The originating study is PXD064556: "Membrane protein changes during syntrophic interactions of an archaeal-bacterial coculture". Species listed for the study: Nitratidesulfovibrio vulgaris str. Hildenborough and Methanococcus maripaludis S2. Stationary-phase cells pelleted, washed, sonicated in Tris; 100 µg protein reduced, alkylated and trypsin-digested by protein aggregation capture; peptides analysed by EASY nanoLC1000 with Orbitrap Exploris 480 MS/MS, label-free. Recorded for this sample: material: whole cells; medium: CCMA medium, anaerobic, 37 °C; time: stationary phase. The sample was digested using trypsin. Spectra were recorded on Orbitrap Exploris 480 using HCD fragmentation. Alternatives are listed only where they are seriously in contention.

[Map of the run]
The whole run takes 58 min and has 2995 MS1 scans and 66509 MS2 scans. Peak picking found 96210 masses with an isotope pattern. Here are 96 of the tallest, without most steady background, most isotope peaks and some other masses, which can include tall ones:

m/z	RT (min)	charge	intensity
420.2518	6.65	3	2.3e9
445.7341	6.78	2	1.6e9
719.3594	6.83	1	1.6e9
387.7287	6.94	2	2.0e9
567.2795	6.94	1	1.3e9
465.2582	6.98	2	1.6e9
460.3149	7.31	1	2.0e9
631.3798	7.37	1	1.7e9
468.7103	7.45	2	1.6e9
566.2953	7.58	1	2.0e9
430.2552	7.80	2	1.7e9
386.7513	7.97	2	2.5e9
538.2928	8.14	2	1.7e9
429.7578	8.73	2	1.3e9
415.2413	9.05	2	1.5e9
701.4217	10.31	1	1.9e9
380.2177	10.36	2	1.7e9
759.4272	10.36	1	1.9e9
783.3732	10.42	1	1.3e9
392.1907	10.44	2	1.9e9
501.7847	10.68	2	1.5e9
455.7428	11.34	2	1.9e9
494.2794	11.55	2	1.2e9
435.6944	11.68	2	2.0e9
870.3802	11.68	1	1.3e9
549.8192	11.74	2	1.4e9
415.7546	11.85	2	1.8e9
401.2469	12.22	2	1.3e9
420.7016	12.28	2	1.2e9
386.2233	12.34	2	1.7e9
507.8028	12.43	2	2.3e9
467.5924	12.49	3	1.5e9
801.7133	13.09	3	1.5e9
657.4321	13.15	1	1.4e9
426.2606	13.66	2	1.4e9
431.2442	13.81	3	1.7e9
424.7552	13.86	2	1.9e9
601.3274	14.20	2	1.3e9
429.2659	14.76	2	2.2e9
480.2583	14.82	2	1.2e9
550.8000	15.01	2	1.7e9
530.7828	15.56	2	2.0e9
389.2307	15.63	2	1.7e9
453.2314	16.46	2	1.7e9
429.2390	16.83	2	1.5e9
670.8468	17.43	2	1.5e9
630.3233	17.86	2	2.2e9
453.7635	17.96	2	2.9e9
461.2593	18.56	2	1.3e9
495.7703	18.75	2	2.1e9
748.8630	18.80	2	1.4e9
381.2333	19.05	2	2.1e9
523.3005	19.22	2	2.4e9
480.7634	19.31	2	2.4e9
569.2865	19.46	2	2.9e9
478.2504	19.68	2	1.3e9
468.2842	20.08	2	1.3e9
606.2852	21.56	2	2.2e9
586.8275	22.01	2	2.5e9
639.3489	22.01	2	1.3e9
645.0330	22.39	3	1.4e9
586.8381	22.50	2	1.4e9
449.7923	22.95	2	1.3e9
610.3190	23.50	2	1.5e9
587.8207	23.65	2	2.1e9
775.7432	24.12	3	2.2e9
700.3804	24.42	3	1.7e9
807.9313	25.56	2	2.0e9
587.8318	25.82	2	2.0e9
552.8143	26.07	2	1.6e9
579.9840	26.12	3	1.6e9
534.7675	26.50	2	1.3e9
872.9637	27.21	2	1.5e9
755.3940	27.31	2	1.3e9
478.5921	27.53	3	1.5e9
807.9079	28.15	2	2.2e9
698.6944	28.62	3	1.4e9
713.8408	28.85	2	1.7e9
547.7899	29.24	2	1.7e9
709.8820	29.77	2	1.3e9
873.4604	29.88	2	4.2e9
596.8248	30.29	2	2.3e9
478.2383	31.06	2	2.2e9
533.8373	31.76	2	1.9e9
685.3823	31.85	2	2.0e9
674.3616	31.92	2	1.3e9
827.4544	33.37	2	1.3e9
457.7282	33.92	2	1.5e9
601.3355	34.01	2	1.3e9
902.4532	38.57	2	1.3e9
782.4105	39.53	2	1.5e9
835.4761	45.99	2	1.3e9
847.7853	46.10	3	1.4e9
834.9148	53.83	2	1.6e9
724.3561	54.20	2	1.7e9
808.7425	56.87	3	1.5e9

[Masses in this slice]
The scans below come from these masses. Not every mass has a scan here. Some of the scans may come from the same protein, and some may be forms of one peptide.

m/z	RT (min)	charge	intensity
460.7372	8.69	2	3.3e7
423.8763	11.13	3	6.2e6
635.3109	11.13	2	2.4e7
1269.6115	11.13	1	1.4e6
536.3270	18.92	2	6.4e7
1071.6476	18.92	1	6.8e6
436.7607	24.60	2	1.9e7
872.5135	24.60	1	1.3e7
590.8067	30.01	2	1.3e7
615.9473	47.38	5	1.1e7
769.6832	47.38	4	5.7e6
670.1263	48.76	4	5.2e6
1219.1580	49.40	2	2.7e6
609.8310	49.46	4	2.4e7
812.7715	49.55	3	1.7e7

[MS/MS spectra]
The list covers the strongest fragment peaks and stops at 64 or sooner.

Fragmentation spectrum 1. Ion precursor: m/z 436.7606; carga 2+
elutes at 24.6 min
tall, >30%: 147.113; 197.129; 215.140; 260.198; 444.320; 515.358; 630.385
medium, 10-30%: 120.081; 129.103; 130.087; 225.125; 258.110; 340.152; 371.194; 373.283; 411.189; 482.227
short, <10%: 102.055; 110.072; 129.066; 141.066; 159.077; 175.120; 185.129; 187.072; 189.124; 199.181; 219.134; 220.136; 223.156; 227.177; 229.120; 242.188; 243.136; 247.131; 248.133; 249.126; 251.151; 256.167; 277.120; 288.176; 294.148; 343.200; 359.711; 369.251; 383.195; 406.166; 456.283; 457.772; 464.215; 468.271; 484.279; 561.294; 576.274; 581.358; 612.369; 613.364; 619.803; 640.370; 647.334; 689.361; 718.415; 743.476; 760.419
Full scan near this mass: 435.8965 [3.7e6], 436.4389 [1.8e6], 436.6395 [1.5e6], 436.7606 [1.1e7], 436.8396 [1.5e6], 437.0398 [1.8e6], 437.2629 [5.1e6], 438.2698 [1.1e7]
What it could be:
1. ELDAALLK: almost certain, 99%
Fragment annotation: 147.113 -> y1+, 260.198 -> y2+, 373.283 -> y3+, 444.320 -> y4+, 515.358 -> y5+, 630.385 -> y6+, 743.476 -> y7+, 243.136 -> b2+, 129.103 -> y1-H2O+, 130.087 -> y1-NH3+, 242.188 -> y2-H2O+, 612.369 -> y6-H2O+, 613.364 -> y6-NH3+, 225.125 -> b2-H2O+, 340.152 -> b3-H2O+, 411.189 -> b4-H2O+, 482.227 -> b5-H2O+, 102.055 -> a1+, 215.140 -> a2+, 159.077 -> int. DA-CO, 185.129 -> int. AL, 187.072 -> int. DA, 199.181 -> int. LL-CO, 227.177 -> int. LL, 229.120 -> int. LD, 256.167 -> int. AAL, 258.110 -> int. DAA, 369.251 -> int. AALL, 371.194 -> int. LDAA

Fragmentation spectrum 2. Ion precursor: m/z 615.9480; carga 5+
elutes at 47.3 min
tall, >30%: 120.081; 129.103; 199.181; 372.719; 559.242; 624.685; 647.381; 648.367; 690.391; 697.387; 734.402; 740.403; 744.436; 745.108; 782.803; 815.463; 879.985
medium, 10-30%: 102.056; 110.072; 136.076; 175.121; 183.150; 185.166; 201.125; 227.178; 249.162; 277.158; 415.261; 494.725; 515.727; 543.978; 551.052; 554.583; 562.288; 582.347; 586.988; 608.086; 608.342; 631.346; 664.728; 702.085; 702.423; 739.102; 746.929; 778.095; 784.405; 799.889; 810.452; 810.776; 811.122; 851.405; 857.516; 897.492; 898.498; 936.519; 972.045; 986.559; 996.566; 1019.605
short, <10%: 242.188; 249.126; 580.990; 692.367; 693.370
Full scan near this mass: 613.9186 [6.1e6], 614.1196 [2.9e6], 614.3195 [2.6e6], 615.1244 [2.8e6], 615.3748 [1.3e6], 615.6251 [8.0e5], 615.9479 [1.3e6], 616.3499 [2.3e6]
What it could be:
1. LKLYEPIEFALEHLTDKLTFTRLER: almost certain, 99%
Fragment annotation: 175.121 -> y1+, 582.347 -> y9++, 690.391 -> y11++, 746.929 -> y12++, 815.463 -> y13++, 543.978 -> y13+++, 879.985 -> y14++, 586.988 -> y14+++, 936.519 -> y15++, 624.685 -> y15+++, 972.045 -> y16++, 648.367 -> y16+++, 697.387 -> y17+++, 740.403 -> y18+++, 778.095 -> y19+++, 810.452 -> y20+++, 242.188 -> b2+, 647.381 -> b5+, 744.436 -> b6+, 372.719 -> b6++, 857.516 -> b7+, 986.559 -> b8+, 631.346 -> y10-NH3++, 249.126 -> int. TF, 249.162 -> int. LY-CO, 277.158 -> int. LY, 102.056 -> imm(E), 110.072 -> imm(H), 120.081 -> imm(F), 136.076 -> imm(Y)

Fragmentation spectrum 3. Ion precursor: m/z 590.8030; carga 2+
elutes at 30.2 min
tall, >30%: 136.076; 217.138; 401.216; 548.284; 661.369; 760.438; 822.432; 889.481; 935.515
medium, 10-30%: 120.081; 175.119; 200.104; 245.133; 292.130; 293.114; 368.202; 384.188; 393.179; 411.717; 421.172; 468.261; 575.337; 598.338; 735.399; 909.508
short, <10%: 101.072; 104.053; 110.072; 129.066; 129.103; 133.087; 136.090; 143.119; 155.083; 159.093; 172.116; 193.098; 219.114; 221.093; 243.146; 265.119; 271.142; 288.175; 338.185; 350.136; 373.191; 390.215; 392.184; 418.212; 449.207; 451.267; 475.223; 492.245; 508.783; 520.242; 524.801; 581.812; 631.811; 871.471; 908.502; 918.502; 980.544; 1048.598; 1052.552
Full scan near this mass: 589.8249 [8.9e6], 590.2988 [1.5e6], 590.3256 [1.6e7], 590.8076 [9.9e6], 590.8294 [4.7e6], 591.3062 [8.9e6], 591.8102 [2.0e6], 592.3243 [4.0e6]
What it could be:
1. AGYEVLFPER: highly likely, 90%
Fragment annotation: 175.119 -> y1+, 401.216 -> y3+, 548.284 -> y4+, 661.369 -> y5+, 760.438 -> y6+, 889.481 -> y7+, 1052.552 -> y8+, 129.066 -> b2+, 292.130 -> b3+, 421.172 -> b4+, 520.242 -> b5+, 384.188 -> y3-NH3+, 871.471 -> y7-H2O+, 101.072 -> a2+, 393.179 -> a4+, 492.245 -> a5+, 193.098 -> int. GY-CO, 221.093 -> int. GY, 265.119 -> int. YE-CO, 293.114 -> int. YE, 350.136 -> int. GYE, 392.184 -> int. YEV, 449.207 -> int. GYEV, 120.081 -> imm(F), 136.076 -> imm(Y)
Probably mixed in: AGAAFVSPFVGR (2+, m/z 589.83): 200.104 -> b3+, 271.142 -> b4+, 418.212 -> b5+, 908.502 -> y8+

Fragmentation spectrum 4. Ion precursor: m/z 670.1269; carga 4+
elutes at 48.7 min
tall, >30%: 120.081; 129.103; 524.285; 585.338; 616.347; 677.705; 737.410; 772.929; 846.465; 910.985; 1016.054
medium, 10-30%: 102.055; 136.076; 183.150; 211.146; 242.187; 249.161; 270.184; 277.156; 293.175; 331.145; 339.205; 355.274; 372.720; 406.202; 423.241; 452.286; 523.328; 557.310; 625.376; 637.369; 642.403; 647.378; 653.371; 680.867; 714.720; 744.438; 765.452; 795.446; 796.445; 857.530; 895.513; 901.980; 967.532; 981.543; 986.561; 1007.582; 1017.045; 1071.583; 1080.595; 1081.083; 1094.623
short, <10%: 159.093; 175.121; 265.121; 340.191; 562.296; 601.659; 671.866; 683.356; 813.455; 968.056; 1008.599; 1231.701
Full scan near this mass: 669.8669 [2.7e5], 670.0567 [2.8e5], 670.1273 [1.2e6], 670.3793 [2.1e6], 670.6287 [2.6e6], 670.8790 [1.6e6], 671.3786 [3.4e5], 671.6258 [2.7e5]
Relative to scan 2, this peptide measures about 398.23 Da lighter. Shared peaks include that scan's b2+, b5+, b6+, b6++, b8+ and y1+. Moved by the same mass, divided by the ion's charge: scan 2's y13++ to 616.347 (y10++ here), y14++ to 680.867 (y11++ here), y15++ to 737.410 (y12++ here), y16++ to 772.929 (y13++ here), y20+++ to 677.705 (y17+++ here).
What it could be:
1. LKLYEPIEFALEHLTDKLTFTR: almost certain, 99%
Fragment annotation: 175.121 -> y1+, 423.241 -> y3+, 524.285 -> y4+, 637.369 -> y5+, 981.543 -> y8+, 1094.623 -> y9+, 616.347 -> y10++, 680.867 -> y11++, 737.410 -> y12++, 772.929 -> y13++, 846.465 -> y14++, 910.985 -> y15++, 967.532 -> y16++, 1016.054 -> y17++, 677.705 -> y17+++, 242.187 -> b2+, 355.274 -> b3+, 647.378 -> b5+, 744.438 -> b6+, 372.720 -> b6++, 986.561 -> b8+, 671.866 -> y11-H2O++, 901.980 -> y15-H2O++, 183.150 -> int. PI-CO, 211.146 -> int. PI, 249.161 -> int. LY-CO, 277.156 -> int. LY, 340.191 -> int. EPI, 406.202 -> int. LYE, 102.055 -> imm(E), 120.081 -> imm(F), 136.076 -> imm(Y)

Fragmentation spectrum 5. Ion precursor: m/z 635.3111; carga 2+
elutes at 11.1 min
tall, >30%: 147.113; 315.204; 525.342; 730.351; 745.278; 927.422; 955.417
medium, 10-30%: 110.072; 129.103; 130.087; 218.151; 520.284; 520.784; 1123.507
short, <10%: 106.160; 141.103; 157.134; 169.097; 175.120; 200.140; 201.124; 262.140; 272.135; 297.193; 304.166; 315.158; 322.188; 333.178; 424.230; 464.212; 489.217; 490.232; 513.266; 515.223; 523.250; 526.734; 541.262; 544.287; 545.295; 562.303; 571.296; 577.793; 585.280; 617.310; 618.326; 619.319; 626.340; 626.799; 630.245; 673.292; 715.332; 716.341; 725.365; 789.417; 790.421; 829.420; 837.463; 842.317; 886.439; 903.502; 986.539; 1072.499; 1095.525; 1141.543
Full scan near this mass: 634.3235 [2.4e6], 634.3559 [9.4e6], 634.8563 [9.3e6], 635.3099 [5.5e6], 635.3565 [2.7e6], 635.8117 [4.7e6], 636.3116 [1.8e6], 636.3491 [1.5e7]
What it could be:
1. DDNERDPLPAK: almost certain, 98%
Fragment annotation: 147.113 -> y1+, 218.151 -> y2+, 315.204 -> y3+, 525.342 -> y5+, 520.284 -> y9++, 577.793 -> y10++, 630.245 -> b5+, 745.278 -> b6+, 955.417 -> b8+, 526.734 -> b9++, 1123.507 -> b10+, 129.103 -> y1-H2O+, 130.087 -> y1-NH3+, 200.140 -> y2-H2O+, 201.124 -> y2-NH3+, 297.193 -> y3-H2O+, 927.422 -> a8+, 626.799 -> parent-NH3++, 141.103 -> int. PA-CO, 169.097 -> int. PA, 272.135 -> int. RD, 515.223 -> int. DNER

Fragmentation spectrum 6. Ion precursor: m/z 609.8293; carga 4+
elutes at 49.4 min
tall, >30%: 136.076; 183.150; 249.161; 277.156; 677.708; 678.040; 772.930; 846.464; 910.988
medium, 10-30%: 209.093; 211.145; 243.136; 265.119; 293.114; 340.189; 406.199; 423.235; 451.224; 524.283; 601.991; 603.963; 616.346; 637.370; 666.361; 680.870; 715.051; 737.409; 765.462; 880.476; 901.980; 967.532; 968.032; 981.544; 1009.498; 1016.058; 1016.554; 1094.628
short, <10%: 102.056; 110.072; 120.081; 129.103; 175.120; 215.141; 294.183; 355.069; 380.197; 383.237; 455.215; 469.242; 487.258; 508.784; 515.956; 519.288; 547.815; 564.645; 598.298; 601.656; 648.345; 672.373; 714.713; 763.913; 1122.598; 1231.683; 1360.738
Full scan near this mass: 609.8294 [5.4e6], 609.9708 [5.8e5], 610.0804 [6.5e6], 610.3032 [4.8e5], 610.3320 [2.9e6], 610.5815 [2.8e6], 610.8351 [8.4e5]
Relative to scan 4, this peptide measures about 241.19 Da lighter. Recurring here: that scan's y11++, y12++, y13++, y14++, y15++, y16++, y17++ and y17+++.
What it could be:
1. LYEPIEFALEHLTDKLTFTR: almost certain, 99%
Fragment annotation: 175.120 -> y1+, 423.235 -> y3+, 524.283 -> y4+, 637.370 -> y5+, 765.462 -> y6+, 383.237 -> y6++, 981.544 -> y8+, 1094.628 -> y9+, 547.815 -> y9++, 1231.683 -> y10+, 1360.738 -> y11+, 680.870 -> y11++, 737.409 -> y12++, 772.930 -> y13++, 846.464 -> y14++, 564.645 -> y14+++, 910.988 -> y15++, 967.532 -> y16++, 1016.058 -> y17++, 677.708 -> y17+++, 277.156 -> b2+, 406.199 -> b3+, 616.346 -> b5+, 901.980 -> y15-H2O++, 1122.598 -> b19-H2O++, 249.161 -> a2+, 183.150 -> int. PI-CO, 211.145 -> int. PI, 215.141 -> int. LT, 243.136 -> int. IE, 265.119 -> int. YE-CO, 293.114 -> int. YE, 340.189 -> int. EPI, 380.197 -> int. LEH, 487.258 -> int. PIEF, 102.056 -> imm(E), 110.072 -> imm(H), 120.081 -> imm(F), 136.076 -> imm(Y), 678.040 -> y17+++ M+1, 968.032 -> y16++ M+1, 1016.554 -> y17++ M+1

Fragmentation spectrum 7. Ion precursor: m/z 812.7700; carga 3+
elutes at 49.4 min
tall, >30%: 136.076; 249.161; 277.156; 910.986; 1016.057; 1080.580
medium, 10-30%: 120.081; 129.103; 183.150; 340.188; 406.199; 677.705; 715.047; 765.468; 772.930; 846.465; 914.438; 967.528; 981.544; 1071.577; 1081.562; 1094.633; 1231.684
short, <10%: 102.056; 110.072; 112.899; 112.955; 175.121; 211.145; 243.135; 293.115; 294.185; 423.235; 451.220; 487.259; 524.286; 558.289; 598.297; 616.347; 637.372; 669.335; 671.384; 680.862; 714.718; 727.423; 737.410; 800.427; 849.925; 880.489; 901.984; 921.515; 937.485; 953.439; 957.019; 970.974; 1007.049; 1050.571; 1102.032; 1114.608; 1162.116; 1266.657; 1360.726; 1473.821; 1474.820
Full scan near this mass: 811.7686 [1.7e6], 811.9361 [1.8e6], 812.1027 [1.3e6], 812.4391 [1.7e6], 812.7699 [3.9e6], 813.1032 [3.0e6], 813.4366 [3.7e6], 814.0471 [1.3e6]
Same neutral mass as scan 6, at another charge and at about the same time. Shared peaks include scan 6's y11++, y12++, y13++, y14++, y15++, y16++, y17++ and y17+++.
What it could be:
1. LYEPIEFALEHLTDKLTFTR: almost certain, 99%
Fragment annotation: 175.121 -> y1+, 423.235 -> y3+, 524.286 -> y4+, 637.372 -> y5+, 765.468 -> y6+, 880.489 -> y7+, 981.544 -> y8+, 1094.633 -> y9+, 1231.684 -> y10+, 616.347 -> y10++, 1360.726 -> y11+, 680.862 -> y11++, 1473.821 -> y12+, 737.410 -> y12++, 772.930 -> y13++, 846.465 -> y14++, 910.986 -> y15++, 967.528 -> y16++, 1016.057 -> y17++, 677.705 -> y17+++, 1080.580 -> y18++, 1162.116 -> y19++, 277.156 -> b2+, 406.199 -> b3+, 957.019 -> b16++, 901.984 -> y15-H2O++, 1007.049 -> y17-H2O++, 1071.577 -> y18-H2O++, 249.161 -> a2+, 183.150 -> int. PI-CO, 211.145 -> int. PI, 243.135 -> int. IE, 293.115 -> int. YE, 340.188 -> int. EPI, 487.259 -> int. PIEF, 671.384 -> int. PIEFAL, 102.056 -> imm(E), 110.072 -> imm(H), 120.081 -> imm(F), 136.076 -> imm(Y), 1474.820 -> y12+ M+1

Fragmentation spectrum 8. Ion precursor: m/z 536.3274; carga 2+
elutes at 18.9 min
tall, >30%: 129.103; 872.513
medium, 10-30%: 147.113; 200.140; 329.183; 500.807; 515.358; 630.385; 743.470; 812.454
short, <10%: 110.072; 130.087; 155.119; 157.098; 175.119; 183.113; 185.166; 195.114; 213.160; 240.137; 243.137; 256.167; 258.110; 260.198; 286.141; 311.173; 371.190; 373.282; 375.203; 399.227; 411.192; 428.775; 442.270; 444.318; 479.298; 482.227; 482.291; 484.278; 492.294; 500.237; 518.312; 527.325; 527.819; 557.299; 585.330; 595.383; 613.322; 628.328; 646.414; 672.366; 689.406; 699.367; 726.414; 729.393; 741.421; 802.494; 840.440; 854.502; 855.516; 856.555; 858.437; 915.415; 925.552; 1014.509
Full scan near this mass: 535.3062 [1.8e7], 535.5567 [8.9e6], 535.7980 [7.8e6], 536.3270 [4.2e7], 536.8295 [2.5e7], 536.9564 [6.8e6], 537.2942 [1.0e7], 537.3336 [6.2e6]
Against scan 1, the neutral mass is about 199.13 Da heavier. Shared peaks include scan 1's y1+, y2+, y3+, y4+, y5+, y6+ and y7+. Moved by the same mass: scan 1's b2+ to 442.270 (b4+ here).
What it could be:
1. AKELDAALLK: almost certain, 99%
Fragment annotation: 147.113 -> y1+, 260.198 -> y2+, 373.282 -> y3+, 444.318 -> y4+, 515.358 -> y5+, 630.385 -> y6+, 743.470 -> y7+, 872.513 -> y8+, 500.807 -> y9++, 200.140 -> b2+, 329.183 -> b3+, 442.270 -> b4+, 557.299 -> b5+, 628.328 -> b6+, 699.367 -> b7+, 812.454 -> b8+, 129.103 -> y1-H2O+, 130.087 -> y1-NH3+, 854.502 -> y8-H2O+, 492.294 -> y9-NH3++, 183.113 -> b2-NH3+, 311.173 -> b3-H2O+, 527.325 -> parent-H2O++, 527.819 -> parent-NH3++, 243.137 -> int. EL, 256.167 -> int. AAL, 258.110 -> int. DAA

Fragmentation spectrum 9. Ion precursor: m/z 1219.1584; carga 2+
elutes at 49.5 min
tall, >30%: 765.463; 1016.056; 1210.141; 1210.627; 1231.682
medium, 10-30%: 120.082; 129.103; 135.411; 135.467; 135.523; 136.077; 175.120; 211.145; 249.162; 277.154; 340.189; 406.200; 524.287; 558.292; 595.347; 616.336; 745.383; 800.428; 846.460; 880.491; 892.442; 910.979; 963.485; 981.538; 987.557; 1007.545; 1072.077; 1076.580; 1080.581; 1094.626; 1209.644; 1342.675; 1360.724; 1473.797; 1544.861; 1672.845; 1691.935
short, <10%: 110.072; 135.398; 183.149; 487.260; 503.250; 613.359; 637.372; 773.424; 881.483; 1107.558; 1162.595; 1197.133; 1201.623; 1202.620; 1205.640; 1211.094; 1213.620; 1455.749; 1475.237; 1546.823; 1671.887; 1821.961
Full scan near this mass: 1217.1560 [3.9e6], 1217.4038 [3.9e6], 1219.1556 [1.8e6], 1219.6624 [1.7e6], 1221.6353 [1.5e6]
What it could be:
1. LYEPIEFALEHLTDKLTFTR isolated at M+1: almost certain, 99%
Fragment annotation: 175.120 -> y1+, 524.287 -> y4+, 637.372 -> y5+, 765.463 -> y6+, 880.491 -> y7+, 981.538 -> y8+, 1094.626 -> y9+, 1231.682 -> y10+, 1360.724 -> y11+, 1473.797 -> y12+, 1544.861 -> y13+, 1691.935 -> y14+, 846.460 -> y14++, 910.979 -> y15++, 1016.056 -> y17++, 1080.581 -> y18++, 277.154 -> b2+, 406.200 -> b3+, 503.250 -> b4+, 616.336 -> b5+, 745.383 -> b6+, 892.442 -> b7+, 963.485 -> b8+, 1076.580 -> b9+, 1342.675 -> b11+, 1455.749 -> b12+, 1007.545 -> b17++, 1072.077 -> b18-H2O++, 249.162 -> a2+, 1209.644 -> parent-H2O++, 1210.141 -> parent-NH3++, 183.149 -> int. PI-CO, 211.145 -> int. PI, 340.189 -> int. EPI, 487.260 -> int. PIEF, 558.292 -> int. PIEFA, 110.072 -> imm(H), 120.082 -> imm(F), 136.077 -> imm(Y)

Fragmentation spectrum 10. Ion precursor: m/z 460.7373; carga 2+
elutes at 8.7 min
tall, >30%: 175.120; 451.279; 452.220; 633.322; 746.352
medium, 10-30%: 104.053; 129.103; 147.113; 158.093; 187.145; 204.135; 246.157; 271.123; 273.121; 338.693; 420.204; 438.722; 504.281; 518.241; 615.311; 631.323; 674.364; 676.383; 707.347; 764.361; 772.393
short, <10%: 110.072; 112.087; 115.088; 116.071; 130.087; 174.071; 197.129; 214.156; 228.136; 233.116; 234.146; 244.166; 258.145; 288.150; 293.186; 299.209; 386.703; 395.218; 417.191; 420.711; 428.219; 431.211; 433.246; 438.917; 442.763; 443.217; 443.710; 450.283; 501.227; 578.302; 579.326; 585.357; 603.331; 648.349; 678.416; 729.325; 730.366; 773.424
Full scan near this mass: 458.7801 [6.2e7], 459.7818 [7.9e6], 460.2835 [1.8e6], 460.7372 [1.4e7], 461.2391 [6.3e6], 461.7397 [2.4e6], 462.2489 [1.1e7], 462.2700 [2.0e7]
What it could be:
1. MRETLDR: almost certain, 99%
Fragment annotation: 175.120 -> y1+, 504.281 -> y4+, 633.322 -> y5+, 395.218 -> y6++, 288.150 -> b2+, 417.191 -> b3+, 518.241 -> b4+, 631.323 -> b5+, 746.352 -> b6+, 158.093 -> y1-NH3+, 273.121 -> y2-NH3+, 615.311 -> y5-H2O+, 772.393 -> y6-NH3+, 386.703 -> y6-NH3++, 271.123 -> b2-NH3+, 729.325 -> b6-NH3+, 603.331 -> a5+, 452.220 -> parent-NH3++, 104.053 -> imm(M), 112.087 -> imm(R-NH3)

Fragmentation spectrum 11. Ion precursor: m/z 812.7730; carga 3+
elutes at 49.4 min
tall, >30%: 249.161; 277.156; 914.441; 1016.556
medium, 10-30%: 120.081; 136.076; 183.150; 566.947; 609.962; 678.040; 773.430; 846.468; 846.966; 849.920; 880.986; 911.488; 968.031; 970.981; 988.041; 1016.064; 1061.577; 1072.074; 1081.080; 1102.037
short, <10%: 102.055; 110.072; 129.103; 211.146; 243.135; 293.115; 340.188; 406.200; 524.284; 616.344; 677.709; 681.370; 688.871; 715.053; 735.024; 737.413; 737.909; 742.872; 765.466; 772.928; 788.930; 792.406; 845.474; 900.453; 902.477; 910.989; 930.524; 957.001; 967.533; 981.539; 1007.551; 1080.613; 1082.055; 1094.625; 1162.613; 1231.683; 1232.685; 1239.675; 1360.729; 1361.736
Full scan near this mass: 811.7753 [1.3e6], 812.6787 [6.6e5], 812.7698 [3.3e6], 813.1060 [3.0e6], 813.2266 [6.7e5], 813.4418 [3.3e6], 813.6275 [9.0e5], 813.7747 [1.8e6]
Same precursor as scan 7 and at about the same time. Shared peaks include that scan's y11+, y12++, y13++, y14++, y15++, y16++, y17++ and y17+++.
What it could be:
1. LYEPIEFALEHLTDKLTFTR: almost certain, 99%
Fragment annotation: 524.284 -> y4+, 765.466 -> y6+, 981.539 -> y8+, 1094.625 -> y9+, 1231.683 -> y10+, 1360.729 -> y11+, 737.413 -> y12++, 772.928 -> y13++, 846.468 -> y14++, 910.989 -> y15++, 967.533 -> y16++, 1016.064 -> y17++, 677.709 -> y17+++, 277.156 -> b2+, 406.200 -> b3+, 616.344 -> b5+, 900.453 -> b15++, 957.001 -> b16++, 1081.080 -> b18++, 902.477 -> y15-NH3++, 1007.551 -> y17-NH3++, 1072.074 -> b18-H2O++, 249.161 -> a2+, 340.188 -> int. EPI, 102.055 -> imm(E), 110.072 -> imm(H), 120.081 -> imm(F), 136.076 -> imm(Y), 737.909 -> y12++ M+1, 773.430 -> y13++ M+1, 846.966 -> y14++ M+1, 1232.685 -> y10+ M+1, 1361.736 -> y11+ M+1

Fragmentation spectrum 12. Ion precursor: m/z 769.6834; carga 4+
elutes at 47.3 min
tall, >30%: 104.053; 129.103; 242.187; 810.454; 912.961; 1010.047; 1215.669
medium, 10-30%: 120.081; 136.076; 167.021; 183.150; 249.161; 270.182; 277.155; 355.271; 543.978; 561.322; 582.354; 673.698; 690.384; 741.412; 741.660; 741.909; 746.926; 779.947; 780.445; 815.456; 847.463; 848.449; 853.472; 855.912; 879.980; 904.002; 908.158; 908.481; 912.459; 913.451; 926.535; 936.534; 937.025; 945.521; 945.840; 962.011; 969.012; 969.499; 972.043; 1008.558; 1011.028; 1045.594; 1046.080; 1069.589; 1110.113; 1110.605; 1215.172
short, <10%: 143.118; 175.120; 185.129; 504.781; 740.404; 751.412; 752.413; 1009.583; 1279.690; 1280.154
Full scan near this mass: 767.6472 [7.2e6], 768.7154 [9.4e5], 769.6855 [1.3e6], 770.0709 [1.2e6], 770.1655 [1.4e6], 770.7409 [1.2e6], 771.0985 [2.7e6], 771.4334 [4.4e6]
The same neutral mass as scan 2, in a different charge state and at about the same time. The peaks in common include that scan's y12++, y13++, y13+++, y14++, y15++, y16++, y18+++ and y20+++.
What it could be:
1. LKLYEPIEFALEHLTDKLTFTRLER: almost certain, 99%
Fragment annotation: 175.120 -> y1+, 582.354 -> y9++, 690.384 -> y11++, 746.926 -> y12++, 815.456 -> y13++, 543.978 -> y13+++, 879.980 -> y14++, 936.534 -> y15++, 972.043 -> y16++, 1045.594 -> y17++, 1110.113 -> y18++, 740.404 -> y18+++, 1215.172 -> y20++, 810.454 -> y20+++, 1279.690 -> y21++, 853.472 -> y21+++, 945.521 -> y23+++, 741.412 -> y24++++, 242.187 -> b2+, 355.271 -> b3+, 752.413 -> b19+++, 120.081 -> imm(F), 136.076 -> imm(Y), 741.660 -> y24++++ M+1, 741.909 -> y24++++ M+2, 1110.605 -> y18++ M+1, 1215.669 -> y20++ M+1

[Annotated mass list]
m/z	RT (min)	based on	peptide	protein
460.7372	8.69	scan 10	MRETLDR	D-lactate dehydrogenase (cytochrome) (Q72FG1)
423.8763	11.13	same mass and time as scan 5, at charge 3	DDNERDPLPAK	D-lactate dehydrogenase (cytochrome) (Q72FG1)
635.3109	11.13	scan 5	DDNERDPLPAK	D-lactate dehydrogenase (cytochrome) (Q72FG1)
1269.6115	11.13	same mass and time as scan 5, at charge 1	DDNERDPLPAK	D-lactate dehydrogenase (cytochrome) (Q72FG1)
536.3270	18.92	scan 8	AKELDAALLK	D-lactate dehydrogenase (cytochrome) (Q72FG1)
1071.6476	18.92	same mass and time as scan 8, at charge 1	AKELDAALLK	D-lactate dehydrogenase (cytochrome) (Q72FG1)
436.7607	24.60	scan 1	ELDAALLK	D-lactate dehydrogenase (cytochrome) (Q72FG1)
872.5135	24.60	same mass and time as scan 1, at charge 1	ELDAALLK	D-lactate dehydrogenase (cytochrome) (Q72FG1)
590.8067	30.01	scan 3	AGYEVLFPER	D-lactate dehydrogenase (cytochrome) (Q72FG1)
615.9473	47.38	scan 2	LKLYEPIEFALEHLTDKLTFTRLER	D-lactate dehydrogenase (cytochrome) (Q72FG1)
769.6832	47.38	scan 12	LKLYEPIEFALEHLTDKLTFTRLER	D-lactate dehydrogenase (cytochrome) (Q72FG1)
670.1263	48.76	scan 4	LKLYEPIEFALEHLTDKLTFTR	D-lactate dehydrogenase (cytochrome) (Q72FG1)
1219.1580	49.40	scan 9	LYEPIEFALEHLTDKLTFTR isolated at M+1	D-lactate dehydrogenase (cytochrome) (Q72FG1)
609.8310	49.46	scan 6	LYEPIEFALEHLTDKLTFTR	D-lactate dehydrogenase (cytochrome) (Q72FG1)
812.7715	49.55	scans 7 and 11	LYEPIEFALEHLTDKLTFTR	D-lactate dehydrogenase (cytochrome) (Q72FG1)

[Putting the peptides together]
- Scans 1, 2, 3, 4, 5, 6, 7, 8, 9, 10, 11 and 12: 8 peptides of D-lactate dehydrogenase (cytochrome) (DVU_0253, Q72FG1, Nitratidesulfovibrio vulgaris). These scans cover residues 726-736, 744-753, 776-785, 805-811 and 813-837 of its 941 residues.